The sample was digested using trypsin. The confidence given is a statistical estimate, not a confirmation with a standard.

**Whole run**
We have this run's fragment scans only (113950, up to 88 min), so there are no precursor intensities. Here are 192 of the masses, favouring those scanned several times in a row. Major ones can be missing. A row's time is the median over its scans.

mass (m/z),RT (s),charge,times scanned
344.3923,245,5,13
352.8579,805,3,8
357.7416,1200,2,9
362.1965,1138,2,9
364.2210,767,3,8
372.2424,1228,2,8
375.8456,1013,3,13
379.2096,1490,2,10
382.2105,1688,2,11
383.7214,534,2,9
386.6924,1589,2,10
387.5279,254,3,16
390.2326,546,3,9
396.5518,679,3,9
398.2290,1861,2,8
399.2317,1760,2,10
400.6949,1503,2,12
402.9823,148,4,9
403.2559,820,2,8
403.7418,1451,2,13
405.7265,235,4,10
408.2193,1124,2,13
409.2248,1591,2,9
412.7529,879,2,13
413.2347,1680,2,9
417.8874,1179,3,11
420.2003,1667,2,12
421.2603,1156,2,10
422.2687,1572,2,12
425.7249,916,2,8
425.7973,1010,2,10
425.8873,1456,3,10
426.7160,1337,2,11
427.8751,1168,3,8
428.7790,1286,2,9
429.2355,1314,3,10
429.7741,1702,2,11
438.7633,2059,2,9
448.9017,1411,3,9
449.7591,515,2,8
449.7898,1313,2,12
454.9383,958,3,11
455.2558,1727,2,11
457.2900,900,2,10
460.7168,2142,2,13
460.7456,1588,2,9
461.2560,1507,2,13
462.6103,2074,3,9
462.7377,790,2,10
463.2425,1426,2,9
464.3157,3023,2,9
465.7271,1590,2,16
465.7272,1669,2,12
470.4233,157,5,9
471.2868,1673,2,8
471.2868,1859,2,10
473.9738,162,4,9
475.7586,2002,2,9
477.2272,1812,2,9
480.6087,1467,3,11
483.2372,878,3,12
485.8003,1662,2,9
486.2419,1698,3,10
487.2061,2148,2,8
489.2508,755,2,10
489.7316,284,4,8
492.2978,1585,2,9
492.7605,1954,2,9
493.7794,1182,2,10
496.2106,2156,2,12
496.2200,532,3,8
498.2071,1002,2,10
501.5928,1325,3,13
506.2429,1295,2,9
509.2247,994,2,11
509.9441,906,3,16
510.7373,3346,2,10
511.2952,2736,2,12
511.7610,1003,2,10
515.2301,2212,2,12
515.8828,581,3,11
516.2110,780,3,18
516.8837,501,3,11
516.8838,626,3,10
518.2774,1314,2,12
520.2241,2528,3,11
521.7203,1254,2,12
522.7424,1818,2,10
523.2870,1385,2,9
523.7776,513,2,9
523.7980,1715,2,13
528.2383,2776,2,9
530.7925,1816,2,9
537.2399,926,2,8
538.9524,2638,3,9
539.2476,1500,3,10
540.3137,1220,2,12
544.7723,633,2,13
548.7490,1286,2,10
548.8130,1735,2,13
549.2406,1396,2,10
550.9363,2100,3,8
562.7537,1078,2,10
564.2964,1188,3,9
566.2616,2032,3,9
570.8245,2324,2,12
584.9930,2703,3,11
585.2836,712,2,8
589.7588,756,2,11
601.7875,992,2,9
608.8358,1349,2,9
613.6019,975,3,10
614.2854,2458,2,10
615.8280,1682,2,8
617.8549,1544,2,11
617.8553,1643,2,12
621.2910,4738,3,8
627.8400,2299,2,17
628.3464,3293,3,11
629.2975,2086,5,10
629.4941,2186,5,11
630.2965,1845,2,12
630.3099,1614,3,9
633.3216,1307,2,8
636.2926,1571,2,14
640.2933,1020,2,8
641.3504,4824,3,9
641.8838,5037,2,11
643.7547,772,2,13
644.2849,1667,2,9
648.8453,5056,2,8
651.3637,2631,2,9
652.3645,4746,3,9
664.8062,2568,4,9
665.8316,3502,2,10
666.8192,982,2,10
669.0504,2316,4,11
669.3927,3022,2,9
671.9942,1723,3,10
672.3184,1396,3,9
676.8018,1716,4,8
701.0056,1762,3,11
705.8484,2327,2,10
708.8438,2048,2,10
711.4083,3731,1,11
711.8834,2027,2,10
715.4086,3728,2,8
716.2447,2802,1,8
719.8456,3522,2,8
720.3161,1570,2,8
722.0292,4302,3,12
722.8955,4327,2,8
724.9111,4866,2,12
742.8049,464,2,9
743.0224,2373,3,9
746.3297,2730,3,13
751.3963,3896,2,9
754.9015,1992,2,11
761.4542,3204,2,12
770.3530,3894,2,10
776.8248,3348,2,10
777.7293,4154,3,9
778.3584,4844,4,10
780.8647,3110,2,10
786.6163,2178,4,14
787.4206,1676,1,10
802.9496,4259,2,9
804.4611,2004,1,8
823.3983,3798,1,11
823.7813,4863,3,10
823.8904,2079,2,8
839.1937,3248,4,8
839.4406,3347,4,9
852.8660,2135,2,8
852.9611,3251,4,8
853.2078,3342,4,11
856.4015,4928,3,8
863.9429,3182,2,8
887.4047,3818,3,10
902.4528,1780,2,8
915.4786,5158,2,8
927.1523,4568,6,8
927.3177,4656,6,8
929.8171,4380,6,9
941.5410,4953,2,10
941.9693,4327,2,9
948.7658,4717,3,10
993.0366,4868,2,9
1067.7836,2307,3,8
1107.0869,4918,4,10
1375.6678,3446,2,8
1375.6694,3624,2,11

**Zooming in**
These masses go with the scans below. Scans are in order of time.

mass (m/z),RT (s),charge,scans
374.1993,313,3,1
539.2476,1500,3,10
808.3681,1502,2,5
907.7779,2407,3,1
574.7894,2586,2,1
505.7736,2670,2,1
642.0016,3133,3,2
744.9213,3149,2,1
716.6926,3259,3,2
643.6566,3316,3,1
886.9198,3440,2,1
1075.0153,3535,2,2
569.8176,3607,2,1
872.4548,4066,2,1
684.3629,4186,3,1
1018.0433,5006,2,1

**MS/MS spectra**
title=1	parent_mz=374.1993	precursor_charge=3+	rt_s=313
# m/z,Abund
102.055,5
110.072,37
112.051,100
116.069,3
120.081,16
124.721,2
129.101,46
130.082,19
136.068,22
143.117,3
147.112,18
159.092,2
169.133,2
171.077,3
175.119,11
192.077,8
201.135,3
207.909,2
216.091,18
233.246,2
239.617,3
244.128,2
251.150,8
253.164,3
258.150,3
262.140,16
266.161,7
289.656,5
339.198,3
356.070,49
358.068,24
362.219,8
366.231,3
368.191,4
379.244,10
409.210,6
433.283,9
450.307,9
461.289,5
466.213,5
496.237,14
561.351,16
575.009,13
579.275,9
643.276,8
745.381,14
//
First choice: KHLVM(ox)SFDK
Certainty: almost certain, 99%
Matched peaks: 110.07 [immonium H], 120.08 [immonium F], 129.10 [y1-H2O], 147.11 [y1], 239.62 [y4-H2O++], 244.13 [y2-H2O], 262.14 [y2], 266.16 [b2], 362.22 [b3-NH3], 368.19 [p-H2O+++], 379.24 [b3], 409.21 [y3], 461.29 [b4-NH3], 496.24 [y4], 561.35 [b5-CH4SO], 579.28 [y5-CH4SO], 643.28 [y5]

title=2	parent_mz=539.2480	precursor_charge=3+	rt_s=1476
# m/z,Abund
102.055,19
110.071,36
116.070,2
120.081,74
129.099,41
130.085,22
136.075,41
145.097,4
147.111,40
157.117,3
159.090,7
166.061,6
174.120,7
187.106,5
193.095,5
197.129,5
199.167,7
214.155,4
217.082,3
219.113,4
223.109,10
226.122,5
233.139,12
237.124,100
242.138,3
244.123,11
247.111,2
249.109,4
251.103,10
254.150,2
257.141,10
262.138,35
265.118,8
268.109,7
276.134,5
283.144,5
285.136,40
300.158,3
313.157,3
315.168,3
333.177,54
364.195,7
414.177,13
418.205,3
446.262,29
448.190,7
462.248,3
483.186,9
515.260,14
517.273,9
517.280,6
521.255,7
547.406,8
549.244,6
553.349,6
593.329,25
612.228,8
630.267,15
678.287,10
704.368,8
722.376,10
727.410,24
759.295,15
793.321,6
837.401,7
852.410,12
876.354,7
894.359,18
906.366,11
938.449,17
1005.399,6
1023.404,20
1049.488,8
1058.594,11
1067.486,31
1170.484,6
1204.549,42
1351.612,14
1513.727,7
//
First choice: TYFHETDEFIADK
Certainty: almost certain, 99%
Matched peaks: 102.06 [immonium E], 110.07 [immonium H], 120.08 [immonium F], 130.09 [y1-NH3], 136.08 [immonium Y], 147.11 [y1], 217.08 [int TD], 237.12 [a2], 247.11 [b2-H2O], 257.14 [int FH-CO], 262.14 [y2], 265.12 [b2], 285.14 [int FH], 300.16 [int IAD], 315.17 [y3-H2O], 333.18 [y3], 414.18 [int FHE], 446.26 [y4], 483.19 [int HETD], 549.24 [b4], 593.33 [y5], 678.29 [b5], 704.37 [y6-H2O], 722.38 [y6], 837.40 [y7], 876.35 [b7-H2O], 894.36 [b7], 938.45 [y8], 1005.40 [b8-H2O], 1023.40 [b8], 1049.49 [y9-H2O], 1067.49 [y9], 1170.48 [b9], 1204.55 [y10], 1351.61 [y11]

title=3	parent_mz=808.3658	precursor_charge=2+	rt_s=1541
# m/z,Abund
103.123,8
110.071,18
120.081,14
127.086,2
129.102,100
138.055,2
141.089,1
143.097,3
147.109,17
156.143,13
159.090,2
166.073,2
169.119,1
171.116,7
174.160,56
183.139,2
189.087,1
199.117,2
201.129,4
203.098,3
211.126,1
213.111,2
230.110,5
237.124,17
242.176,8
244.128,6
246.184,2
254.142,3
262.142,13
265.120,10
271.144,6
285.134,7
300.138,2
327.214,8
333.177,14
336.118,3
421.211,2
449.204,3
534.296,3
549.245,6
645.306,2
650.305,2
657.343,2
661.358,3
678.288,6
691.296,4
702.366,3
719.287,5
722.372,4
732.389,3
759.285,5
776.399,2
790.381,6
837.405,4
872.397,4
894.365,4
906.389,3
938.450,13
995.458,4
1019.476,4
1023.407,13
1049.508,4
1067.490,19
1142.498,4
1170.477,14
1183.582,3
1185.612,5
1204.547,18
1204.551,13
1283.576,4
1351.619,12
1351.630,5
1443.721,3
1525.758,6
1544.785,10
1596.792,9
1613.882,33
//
The same neutral mass as scan 2, in a different charge state. The peaks in common include that scan's y2, y3, y6, y7, y8, y9, y10 and y11.
First choice: TYFHETDEFIADK
Certainty: almost certain, 99%
Matched peaks: 110.07 [immonium H], 120.08 [immonium F], 129.10 [y1-H2O], 237.12 [a2], 244.13 [y2-H2O], 262.14 [y2], 265.12 [b2], 333.18 [y3], 549.25 [b4], 678.29 [b5], 722.37 [y6], 837.41 [y7], 894.37 [b7], 938.45 [y8], 1023.41 [b8], 1067.49 [y9], 1170.48 [b9], 1204.55 [y10], 1351.62 [y11]

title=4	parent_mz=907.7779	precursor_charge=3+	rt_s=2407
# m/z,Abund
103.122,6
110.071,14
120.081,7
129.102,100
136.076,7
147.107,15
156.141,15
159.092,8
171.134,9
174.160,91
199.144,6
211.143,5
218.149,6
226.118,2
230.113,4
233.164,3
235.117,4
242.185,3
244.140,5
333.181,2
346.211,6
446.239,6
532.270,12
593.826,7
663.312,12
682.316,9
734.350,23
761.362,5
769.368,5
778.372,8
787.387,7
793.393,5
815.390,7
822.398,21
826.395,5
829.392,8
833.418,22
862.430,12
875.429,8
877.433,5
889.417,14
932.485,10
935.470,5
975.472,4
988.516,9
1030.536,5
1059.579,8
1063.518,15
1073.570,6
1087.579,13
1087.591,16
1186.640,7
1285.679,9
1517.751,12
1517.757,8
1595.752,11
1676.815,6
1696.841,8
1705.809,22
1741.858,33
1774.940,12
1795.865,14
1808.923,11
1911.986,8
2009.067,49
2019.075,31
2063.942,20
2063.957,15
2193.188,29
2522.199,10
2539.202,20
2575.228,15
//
First choice: unassigned

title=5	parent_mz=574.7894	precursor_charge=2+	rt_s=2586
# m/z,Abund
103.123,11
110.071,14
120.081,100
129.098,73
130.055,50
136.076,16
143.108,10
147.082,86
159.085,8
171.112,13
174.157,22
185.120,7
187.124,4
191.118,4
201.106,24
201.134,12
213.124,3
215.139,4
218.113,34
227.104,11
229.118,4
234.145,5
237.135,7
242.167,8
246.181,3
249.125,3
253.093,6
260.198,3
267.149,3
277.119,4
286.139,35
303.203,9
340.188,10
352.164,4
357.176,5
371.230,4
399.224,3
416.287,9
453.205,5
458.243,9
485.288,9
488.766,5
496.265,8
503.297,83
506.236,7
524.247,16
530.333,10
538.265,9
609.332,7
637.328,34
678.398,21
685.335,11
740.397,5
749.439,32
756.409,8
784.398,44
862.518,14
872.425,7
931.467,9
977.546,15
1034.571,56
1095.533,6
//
First choice: VHDTALFFAQ
Certainty: almost certain, 99%
Matched peaks: 110.07 [immonium H], 120.08 [immonium F], 218.11 [y2], 237.14 [b2], 352.16 [b3], 453.21 [b4], 506.24 [b5-H2O], 524.25 [b5], 609.33 [a6], 637.33 [b6], 756.41 [a7], 784.40 [b7], 931.47 [b8]

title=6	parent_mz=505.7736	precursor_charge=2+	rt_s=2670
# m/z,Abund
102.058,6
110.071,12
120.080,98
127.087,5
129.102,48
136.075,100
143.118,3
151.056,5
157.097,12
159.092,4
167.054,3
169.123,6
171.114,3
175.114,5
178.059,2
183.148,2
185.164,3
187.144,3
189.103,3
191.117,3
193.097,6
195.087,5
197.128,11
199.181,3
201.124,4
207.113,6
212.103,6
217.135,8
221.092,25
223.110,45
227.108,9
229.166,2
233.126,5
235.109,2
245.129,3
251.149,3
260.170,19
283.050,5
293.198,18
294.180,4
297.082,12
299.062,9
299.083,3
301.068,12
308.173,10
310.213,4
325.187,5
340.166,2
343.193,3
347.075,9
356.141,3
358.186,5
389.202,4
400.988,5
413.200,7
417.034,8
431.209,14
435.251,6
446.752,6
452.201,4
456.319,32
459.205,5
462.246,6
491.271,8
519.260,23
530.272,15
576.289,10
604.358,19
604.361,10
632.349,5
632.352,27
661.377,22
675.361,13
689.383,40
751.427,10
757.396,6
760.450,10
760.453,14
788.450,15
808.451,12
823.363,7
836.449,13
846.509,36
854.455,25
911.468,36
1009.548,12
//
First choice: VGPNLHGIFG
Certainty: almost certain, 99%
Matched peaks: 110.07 [immonium H], 120.08 [immonium F], 129.10 [a2], 157.10 [b2], 223.11 [y2], 308.17 [int LHG], 325.19 [int PNL], 462.25 [int PNLH], 530.27 [y5], 632.35 [int PNLHGI], 675.36 [b7], 757.40 [y7], 760.45 [a8], 788.45 [b8], 854.46 [y8], 911.47 [y9]

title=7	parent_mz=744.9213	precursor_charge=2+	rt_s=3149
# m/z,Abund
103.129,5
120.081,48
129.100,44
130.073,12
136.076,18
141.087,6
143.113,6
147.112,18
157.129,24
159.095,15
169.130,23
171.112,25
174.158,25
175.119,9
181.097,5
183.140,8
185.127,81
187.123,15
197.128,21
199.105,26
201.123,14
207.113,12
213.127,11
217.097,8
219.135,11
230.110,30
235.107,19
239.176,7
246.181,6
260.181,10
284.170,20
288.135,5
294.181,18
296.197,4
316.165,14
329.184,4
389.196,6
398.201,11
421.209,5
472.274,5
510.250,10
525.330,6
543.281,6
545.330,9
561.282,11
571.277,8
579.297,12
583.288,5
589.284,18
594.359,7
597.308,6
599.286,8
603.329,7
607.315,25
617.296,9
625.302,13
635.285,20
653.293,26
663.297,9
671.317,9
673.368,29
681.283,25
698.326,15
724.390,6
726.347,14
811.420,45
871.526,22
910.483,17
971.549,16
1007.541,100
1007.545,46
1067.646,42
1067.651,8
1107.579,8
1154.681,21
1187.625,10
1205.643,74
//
First choice: IAVPTPVSTITDFK
Certainty: almost certain, 99%
Matched peaks: 120.08 [immonium F], 147.11 [y1], 185.13 [b2], 294.18 [y2], 510.25 [y4], 603.33 [y11++], 724.39 [y6], 811.42 [y7], 910.48 [y8], 1007.54 [y9], 1187.63 [y11-H2O], 1205.64 [y11]

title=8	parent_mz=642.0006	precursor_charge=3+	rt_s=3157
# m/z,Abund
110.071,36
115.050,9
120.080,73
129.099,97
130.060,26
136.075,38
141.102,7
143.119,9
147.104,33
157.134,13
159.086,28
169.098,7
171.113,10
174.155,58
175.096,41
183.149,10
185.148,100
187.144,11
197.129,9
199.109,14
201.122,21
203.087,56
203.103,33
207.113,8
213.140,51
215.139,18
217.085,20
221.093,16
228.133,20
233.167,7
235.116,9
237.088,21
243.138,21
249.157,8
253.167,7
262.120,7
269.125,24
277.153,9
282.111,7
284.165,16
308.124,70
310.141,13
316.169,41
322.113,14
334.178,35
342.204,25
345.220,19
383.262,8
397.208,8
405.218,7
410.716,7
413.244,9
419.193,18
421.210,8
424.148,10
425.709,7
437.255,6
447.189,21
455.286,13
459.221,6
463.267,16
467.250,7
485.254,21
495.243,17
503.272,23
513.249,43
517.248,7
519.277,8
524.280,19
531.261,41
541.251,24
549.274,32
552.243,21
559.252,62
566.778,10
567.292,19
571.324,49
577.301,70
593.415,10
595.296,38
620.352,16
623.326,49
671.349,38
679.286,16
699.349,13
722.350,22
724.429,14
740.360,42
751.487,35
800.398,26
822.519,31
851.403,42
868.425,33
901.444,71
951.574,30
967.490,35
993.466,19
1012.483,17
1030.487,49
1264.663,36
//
First choice: VIEIAPGNVETEFSYVR isolated at M+1
Certainty: almost certain, 99%
Matched peaks: 120.08 [immonium F], 136.08 [immonium Y], 342.20 [b3], 437.26 [y3], 455.29 [b4], 524.28 [y4], 671.35 [y5], 699.35 [y12++], 800.40 [y6], 901.44 [y7], 1012.48 [y8-H2O], 1030.49 [y8]

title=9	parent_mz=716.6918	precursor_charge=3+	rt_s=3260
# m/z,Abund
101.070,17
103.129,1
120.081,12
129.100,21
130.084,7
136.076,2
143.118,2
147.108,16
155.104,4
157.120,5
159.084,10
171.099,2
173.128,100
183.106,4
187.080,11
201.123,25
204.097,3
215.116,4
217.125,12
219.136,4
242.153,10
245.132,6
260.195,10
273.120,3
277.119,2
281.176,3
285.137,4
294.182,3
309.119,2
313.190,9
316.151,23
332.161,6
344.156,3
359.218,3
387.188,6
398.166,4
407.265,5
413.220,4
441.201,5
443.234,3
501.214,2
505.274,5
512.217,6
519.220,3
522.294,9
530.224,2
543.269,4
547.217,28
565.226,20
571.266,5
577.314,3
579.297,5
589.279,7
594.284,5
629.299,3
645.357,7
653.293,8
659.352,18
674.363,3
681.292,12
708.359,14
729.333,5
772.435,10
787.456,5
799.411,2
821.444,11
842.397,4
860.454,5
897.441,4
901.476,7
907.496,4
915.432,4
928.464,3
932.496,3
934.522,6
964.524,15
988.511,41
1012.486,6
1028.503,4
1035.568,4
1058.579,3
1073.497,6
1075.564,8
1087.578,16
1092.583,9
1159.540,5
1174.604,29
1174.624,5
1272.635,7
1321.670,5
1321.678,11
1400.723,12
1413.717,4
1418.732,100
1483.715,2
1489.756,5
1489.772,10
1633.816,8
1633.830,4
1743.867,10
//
First choice: TVDAQGSAPFSVSEIHDFLK
Certainty: almost certain, 99%
Matched peaks: 101.07 [immonium Q], 120.08 [immonium F], 130.08 [y1-NH3], 173.13 [a2], 201.12 [b2], 260.20 [y2], 273.12 [int QGS], 316.15 [b3], 332.16 [int PFS], 344.16 [int AQGS], 387.19 [b4], 407.27 [y3], 522.29 [y4], 579.30 [y10-NH3++], 659.35 [y5], 772.44 [y6], 901.48 [y7], 988.51 [y8], 1087.58 [y9], 1174.60 [y10], 1321.68 [y11], 1400.72 [y12-H2O], 1418.73 [y12], 1489.77 [y13], 1633.82 [y15], 1743.87 [y16-H2O]

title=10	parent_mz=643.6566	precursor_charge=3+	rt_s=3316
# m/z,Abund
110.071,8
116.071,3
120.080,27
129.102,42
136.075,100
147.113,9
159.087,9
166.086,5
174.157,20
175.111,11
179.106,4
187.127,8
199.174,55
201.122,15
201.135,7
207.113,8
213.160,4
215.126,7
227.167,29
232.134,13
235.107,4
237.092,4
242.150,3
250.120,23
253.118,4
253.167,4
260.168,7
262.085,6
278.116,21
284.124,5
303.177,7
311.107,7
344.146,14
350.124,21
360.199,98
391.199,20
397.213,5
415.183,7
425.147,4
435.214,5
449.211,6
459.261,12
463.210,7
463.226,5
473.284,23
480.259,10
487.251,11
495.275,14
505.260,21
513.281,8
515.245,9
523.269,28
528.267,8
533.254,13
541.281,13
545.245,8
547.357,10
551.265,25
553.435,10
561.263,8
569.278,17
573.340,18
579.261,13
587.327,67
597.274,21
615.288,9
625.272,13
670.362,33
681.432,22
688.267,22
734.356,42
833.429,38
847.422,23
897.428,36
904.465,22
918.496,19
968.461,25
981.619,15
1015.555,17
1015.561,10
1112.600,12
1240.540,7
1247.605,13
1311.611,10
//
First choice: ILDYIDDLAYM(ox)NIGAGR
Certainty: highly likely, 90%
Matched peaks: 136.08 [immonium Y], 242.15 [int IGA], 303.18 [y3], 344.15 [int IDD], 360.20 [y4], 415.18 [int DDLA], 425.15 [int YM(ox)N], 449.21 [y8++], 473.28 [y5], 487.25 [b4-H2O], 505.26 [b4], 541.28 [y10++], 587.33 [y6], 670.36 [y7-CH4SO], 734.36 [y7], 833.43 [y8-CH4SO], 897.43 [y8], 904.47 [y9-CH4SO], 968.46 [y9], 1247.61 [y12-CH4SO], 1311.61 [y12]

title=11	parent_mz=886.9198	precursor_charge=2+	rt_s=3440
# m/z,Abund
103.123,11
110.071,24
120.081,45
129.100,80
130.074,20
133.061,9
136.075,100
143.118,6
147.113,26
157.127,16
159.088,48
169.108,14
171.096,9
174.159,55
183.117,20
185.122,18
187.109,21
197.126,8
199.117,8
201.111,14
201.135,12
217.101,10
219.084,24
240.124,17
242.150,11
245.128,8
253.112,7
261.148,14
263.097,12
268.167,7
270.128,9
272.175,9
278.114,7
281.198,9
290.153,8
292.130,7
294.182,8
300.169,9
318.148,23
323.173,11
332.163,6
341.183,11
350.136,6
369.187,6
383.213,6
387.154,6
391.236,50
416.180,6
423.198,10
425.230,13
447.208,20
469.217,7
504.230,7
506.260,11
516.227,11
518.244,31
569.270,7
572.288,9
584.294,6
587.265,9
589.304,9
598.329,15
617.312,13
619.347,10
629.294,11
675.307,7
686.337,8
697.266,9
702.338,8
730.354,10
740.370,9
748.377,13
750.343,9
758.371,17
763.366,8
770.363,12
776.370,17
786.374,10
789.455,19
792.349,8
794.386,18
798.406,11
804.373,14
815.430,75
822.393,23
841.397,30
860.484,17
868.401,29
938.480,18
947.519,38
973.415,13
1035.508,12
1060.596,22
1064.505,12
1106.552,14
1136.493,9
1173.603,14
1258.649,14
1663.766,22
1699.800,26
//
First choice: GEYTDM(ox)LSAGIIDPFK
Certainty: highly likely, 90%
Matched peaks: 120.08 [immonium F], 136.08 [immonium Y], 147.11 [y1], 242.15 [int AGI], 294.18 [y2], 350.14 [b3], 391.24 [y3], 506.26 [y4], 619.35 [y5], 789.46 [y7], 860.48 [y8], 947.52 [y9], 1060.60 [y10], 1136.49 [b11-H2O]

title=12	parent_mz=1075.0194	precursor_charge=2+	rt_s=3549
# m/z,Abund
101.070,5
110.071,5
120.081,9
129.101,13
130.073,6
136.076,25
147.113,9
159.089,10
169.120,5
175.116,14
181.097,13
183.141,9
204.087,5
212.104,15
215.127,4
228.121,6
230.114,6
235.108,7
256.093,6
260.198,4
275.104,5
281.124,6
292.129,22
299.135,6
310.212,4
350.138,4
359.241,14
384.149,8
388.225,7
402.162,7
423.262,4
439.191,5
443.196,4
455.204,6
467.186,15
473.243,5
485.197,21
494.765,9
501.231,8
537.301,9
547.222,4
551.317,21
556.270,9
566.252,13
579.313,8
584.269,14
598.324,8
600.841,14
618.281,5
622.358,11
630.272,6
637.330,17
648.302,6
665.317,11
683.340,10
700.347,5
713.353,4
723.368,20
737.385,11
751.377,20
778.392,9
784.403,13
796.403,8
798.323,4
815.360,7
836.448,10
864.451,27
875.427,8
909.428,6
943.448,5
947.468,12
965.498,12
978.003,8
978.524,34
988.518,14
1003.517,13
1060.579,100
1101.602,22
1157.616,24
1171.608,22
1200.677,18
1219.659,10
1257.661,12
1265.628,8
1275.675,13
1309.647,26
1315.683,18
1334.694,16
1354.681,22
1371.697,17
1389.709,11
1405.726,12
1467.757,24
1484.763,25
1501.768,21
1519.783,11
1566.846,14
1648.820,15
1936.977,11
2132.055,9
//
First choice: N(deam)GTQVENADQILQDAQYLK
Certainty: highly likely, 95%
Matched peaks: 101.07 [immonium Q], 129.10 [y1-H2O], 136.08 [immonium Y], 147.11 [y1], 256.09 [b3-H2O], 260.20 [y2], 384.15 [b4-H2O], 402.16 [b4], 423.26 [y3], 501.23 [b5], 537.30 [y9-H2O++], 551.32 [y4], 622.36 [y5], 630.27 [b6], 737.39 [y6], 751.38 [y13-H2O++], 798.32 [b8-NH3], 815.36 [b8], 978.52 [y8], 1219.66 [y10], 1334.69 [y11], 1405.73 [y12], 1501.77 [y13-H2O], 1519.78 [y13], 1648.82 [y14]

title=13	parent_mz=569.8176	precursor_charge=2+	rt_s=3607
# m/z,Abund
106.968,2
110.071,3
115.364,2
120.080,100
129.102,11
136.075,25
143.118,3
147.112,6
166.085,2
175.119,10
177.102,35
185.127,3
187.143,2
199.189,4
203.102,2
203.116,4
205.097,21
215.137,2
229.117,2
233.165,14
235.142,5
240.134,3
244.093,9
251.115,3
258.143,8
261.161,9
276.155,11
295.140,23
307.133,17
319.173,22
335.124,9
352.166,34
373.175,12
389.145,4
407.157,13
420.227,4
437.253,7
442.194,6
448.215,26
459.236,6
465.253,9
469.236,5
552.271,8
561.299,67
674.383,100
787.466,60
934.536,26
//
First choice: GFFLLIEGSR
Certainty: almost certain, 99%
Matched peaks: 120.08 [immonium F], 175.12 [y1], 177.10 [a2], 205.10 [b2], 233.17 [int FL-CO], 261.16 [int FL], 319.17 [y3], 352.17 [b3], 437.25 [a4], 448.22 [y4], 465.25 [b4], 561.30 [y5], 674.38 [y6], 787.47 [y7], 934.54 [y8]

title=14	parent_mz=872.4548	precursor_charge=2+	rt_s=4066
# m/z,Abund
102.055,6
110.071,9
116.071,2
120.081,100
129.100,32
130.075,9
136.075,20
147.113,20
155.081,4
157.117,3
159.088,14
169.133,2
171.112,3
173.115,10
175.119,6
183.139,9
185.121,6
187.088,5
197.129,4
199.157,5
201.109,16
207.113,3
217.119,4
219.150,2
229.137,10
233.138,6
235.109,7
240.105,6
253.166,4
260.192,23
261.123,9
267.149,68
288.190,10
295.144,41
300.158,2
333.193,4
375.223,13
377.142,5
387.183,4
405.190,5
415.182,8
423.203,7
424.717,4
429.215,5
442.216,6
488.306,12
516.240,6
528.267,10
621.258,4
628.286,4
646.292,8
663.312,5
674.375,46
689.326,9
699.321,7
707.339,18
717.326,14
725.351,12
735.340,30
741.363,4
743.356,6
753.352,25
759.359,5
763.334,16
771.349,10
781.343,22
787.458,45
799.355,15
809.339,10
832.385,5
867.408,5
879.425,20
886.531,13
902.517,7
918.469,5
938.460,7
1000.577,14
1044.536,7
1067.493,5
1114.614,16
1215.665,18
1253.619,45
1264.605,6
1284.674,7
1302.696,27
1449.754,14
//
First choice: FFFSTNNVIGEIDIK
Certainty: almost certain, 99%
Matched peaks: 102.06 [immonium E], 120.08 [immonium F], 147.11 [y1], 171.11 [int IG], 207.11 [int FS-CO], 235.11 [int FS], 260.19 [y2], 267.15 [a2], 295.14 [b2], 300.16 [int IGE], 375.22 [y3], 415.18 [int GEID], 442.22 [b3], 488.31 [y4], 674.38 [y6], 787.46 [y7], 886.53 [y8], 1000.58 [y9], 1114.61 [y10], 1215.67 [y11], 1284.67 [y12-H2O], 1302.70 [y12], 1449.75 [y13]

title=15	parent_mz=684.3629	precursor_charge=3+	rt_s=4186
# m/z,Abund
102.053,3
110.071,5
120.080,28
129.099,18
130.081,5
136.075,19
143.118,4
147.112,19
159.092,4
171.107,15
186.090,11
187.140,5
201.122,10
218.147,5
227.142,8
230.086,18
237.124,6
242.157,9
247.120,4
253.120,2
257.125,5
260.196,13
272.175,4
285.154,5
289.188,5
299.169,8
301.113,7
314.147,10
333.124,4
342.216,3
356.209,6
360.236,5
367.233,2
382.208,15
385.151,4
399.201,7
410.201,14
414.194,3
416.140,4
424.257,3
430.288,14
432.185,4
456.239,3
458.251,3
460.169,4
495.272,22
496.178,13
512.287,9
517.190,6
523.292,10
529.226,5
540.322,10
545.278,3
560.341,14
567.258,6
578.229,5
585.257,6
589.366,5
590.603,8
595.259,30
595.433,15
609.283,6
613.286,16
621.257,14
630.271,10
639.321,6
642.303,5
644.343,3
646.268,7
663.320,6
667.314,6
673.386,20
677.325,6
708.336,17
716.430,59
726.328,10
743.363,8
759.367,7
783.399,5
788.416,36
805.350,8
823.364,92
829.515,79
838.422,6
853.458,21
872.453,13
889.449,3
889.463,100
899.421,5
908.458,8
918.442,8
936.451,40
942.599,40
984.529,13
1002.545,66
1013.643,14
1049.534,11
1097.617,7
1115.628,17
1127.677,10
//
First choice: YM(ox)GQVLDILLTDNEGIIK
Certainty: almost certain, 99%
Matched peaks: 136.08 [immonium Y], 147.11 [y1], 260.20 [y2], 285.15 [int GQV], 301.11 [int NEG], 333.12 [int M(ox)GQ], 416.14 [int DNEG], 432.19 [b4-CH4SO], 460.17 [int TDNE], 567.26 [a5], 578.23 [b5-NH3], 595.26 [b5], 644.34 [b6-CH4SO], 673.39 [y6], 708.34 [b6], 759.37 [b7-CH4SO], 788.42 [y7], 805.35 [b7-H2O], 823.36 [b7], 872.45 [b8-CH4SO], 889.46 [y8], 908.46 [a8], 918.44 [b8-H2O], 936.45 [b8], 984.53 [y9-H2O], 1002.55 [y9], 1049.53 [b9], 1097.62 [y10-H2O], 1115.63 [y10]
Another precursor seems to contribute: LGANAILGVSLAAAK [z=2] - 289.19 [y3], 560.34 [y6], 716.43 [y8], 829.52 [y9], 942.60 [y10], 1127.68 [y12]

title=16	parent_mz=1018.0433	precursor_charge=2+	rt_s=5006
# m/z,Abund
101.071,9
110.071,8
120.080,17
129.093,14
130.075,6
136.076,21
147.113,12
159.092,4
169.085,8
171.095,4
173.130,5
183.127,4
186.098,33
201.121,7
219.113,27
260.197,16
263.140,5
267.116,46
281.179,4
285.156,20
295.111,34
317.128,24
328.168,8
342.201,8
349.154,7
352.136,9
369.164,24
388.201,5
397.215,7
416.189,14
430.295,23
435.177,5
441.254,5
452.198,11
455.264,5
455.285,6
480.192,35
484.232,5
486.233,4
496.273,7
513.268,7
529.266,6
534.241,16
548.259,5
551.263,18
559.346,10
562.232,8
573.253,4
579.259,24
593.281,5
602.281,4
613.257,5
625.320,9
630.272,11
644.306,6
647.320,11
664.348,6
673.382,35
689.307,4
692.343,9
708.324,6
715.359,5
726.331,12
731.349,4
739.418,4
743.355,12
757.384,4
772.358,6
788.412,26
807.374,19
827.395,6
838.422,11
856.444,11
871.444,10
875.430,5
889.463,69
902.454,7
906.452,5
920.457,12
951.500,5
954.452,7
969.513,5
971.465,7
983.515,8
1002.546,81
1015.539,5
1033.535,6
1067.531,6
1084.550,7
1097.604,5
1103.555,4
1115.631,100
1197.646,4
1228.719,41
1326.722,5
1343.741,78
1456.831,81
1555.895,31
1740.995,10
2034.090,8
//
Relative to scan 15, this peptide measures about 15.99 Da lighter. Shared peaks include that scan's y1, y2, y6, y7, y8, y9 and y10. Moved by the same mass: that scan's b5 to 579.26, b6 to 692.34, b7 to 807.37, b8 to 920.46, b9 to 1033.54.
First choice: YMGQVLDILLTDNEGIIK
Certainty: almost certain, 99%
Matched peaks: 101.07 [immonium Q], 136.08 [immonium Y], 147.11 [y1], 260.20 [y2], 267.12 [a2], 285.16 [int GQV], 295.11 [b2], 317.13 [int MGQ], 342.20 [int LDI], 352.14 [b3], 452.20 [a4], 455.29 [int LDIL], 480.19 [b4], 551.26 [a5], 559.35 [y5], 562.23 [b5-NH3], 579.26 [b5], 664.35 [a6], 673.38 [y6], 692.34 [b6], 788.41 [y7], 807.37 [b7], 871.44 [y8-H2O], 889.46 [y8], 902.45 [b8-H2O], 920.46 [b8], 1002.55 [y9], 1015.54 [b9-H2O], 1033.54 [b9], 1115.63 [y10], 1228.72 [y11], 1326.72 [y12-NH3], 1343.74 [y12], 1456.83 [y13], 1555.90 [y14]

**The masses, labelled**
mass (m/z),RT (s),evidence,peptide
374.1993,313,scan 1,KHLVM(ox)SFDK
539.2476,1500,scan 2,TYFHETDEFIADK
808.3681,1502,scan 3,TYFHETDEFIADK
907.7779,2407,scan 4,unassigned
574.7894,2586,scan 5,VHDTALFFAQ
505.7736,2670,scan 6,VGPNLHGIFG
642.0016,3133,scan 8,VIEIAPGNVETEFSYVR isolated at M+1
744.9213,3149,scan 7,IAVPTPVSTITDFK
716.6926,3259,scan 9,TVDAQGSAPFSVSEIHDFLK
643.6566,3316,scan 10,ILDYIDDLAYM(ox)NIGAGR
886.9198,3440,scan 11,GEYTDM(ox)LSAGIIDPFK
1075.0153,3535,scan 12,N(deam)GTQVENADQILQDAQYLK
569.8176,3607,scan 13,GFFLLIEGSR
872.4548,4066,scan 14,FFFSTNNVIGEIDIK
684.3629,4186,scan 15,YM(ox)GQVLDILLTDNEGIIK
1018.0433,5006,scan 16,YMGQVLDILLTDNEGIIK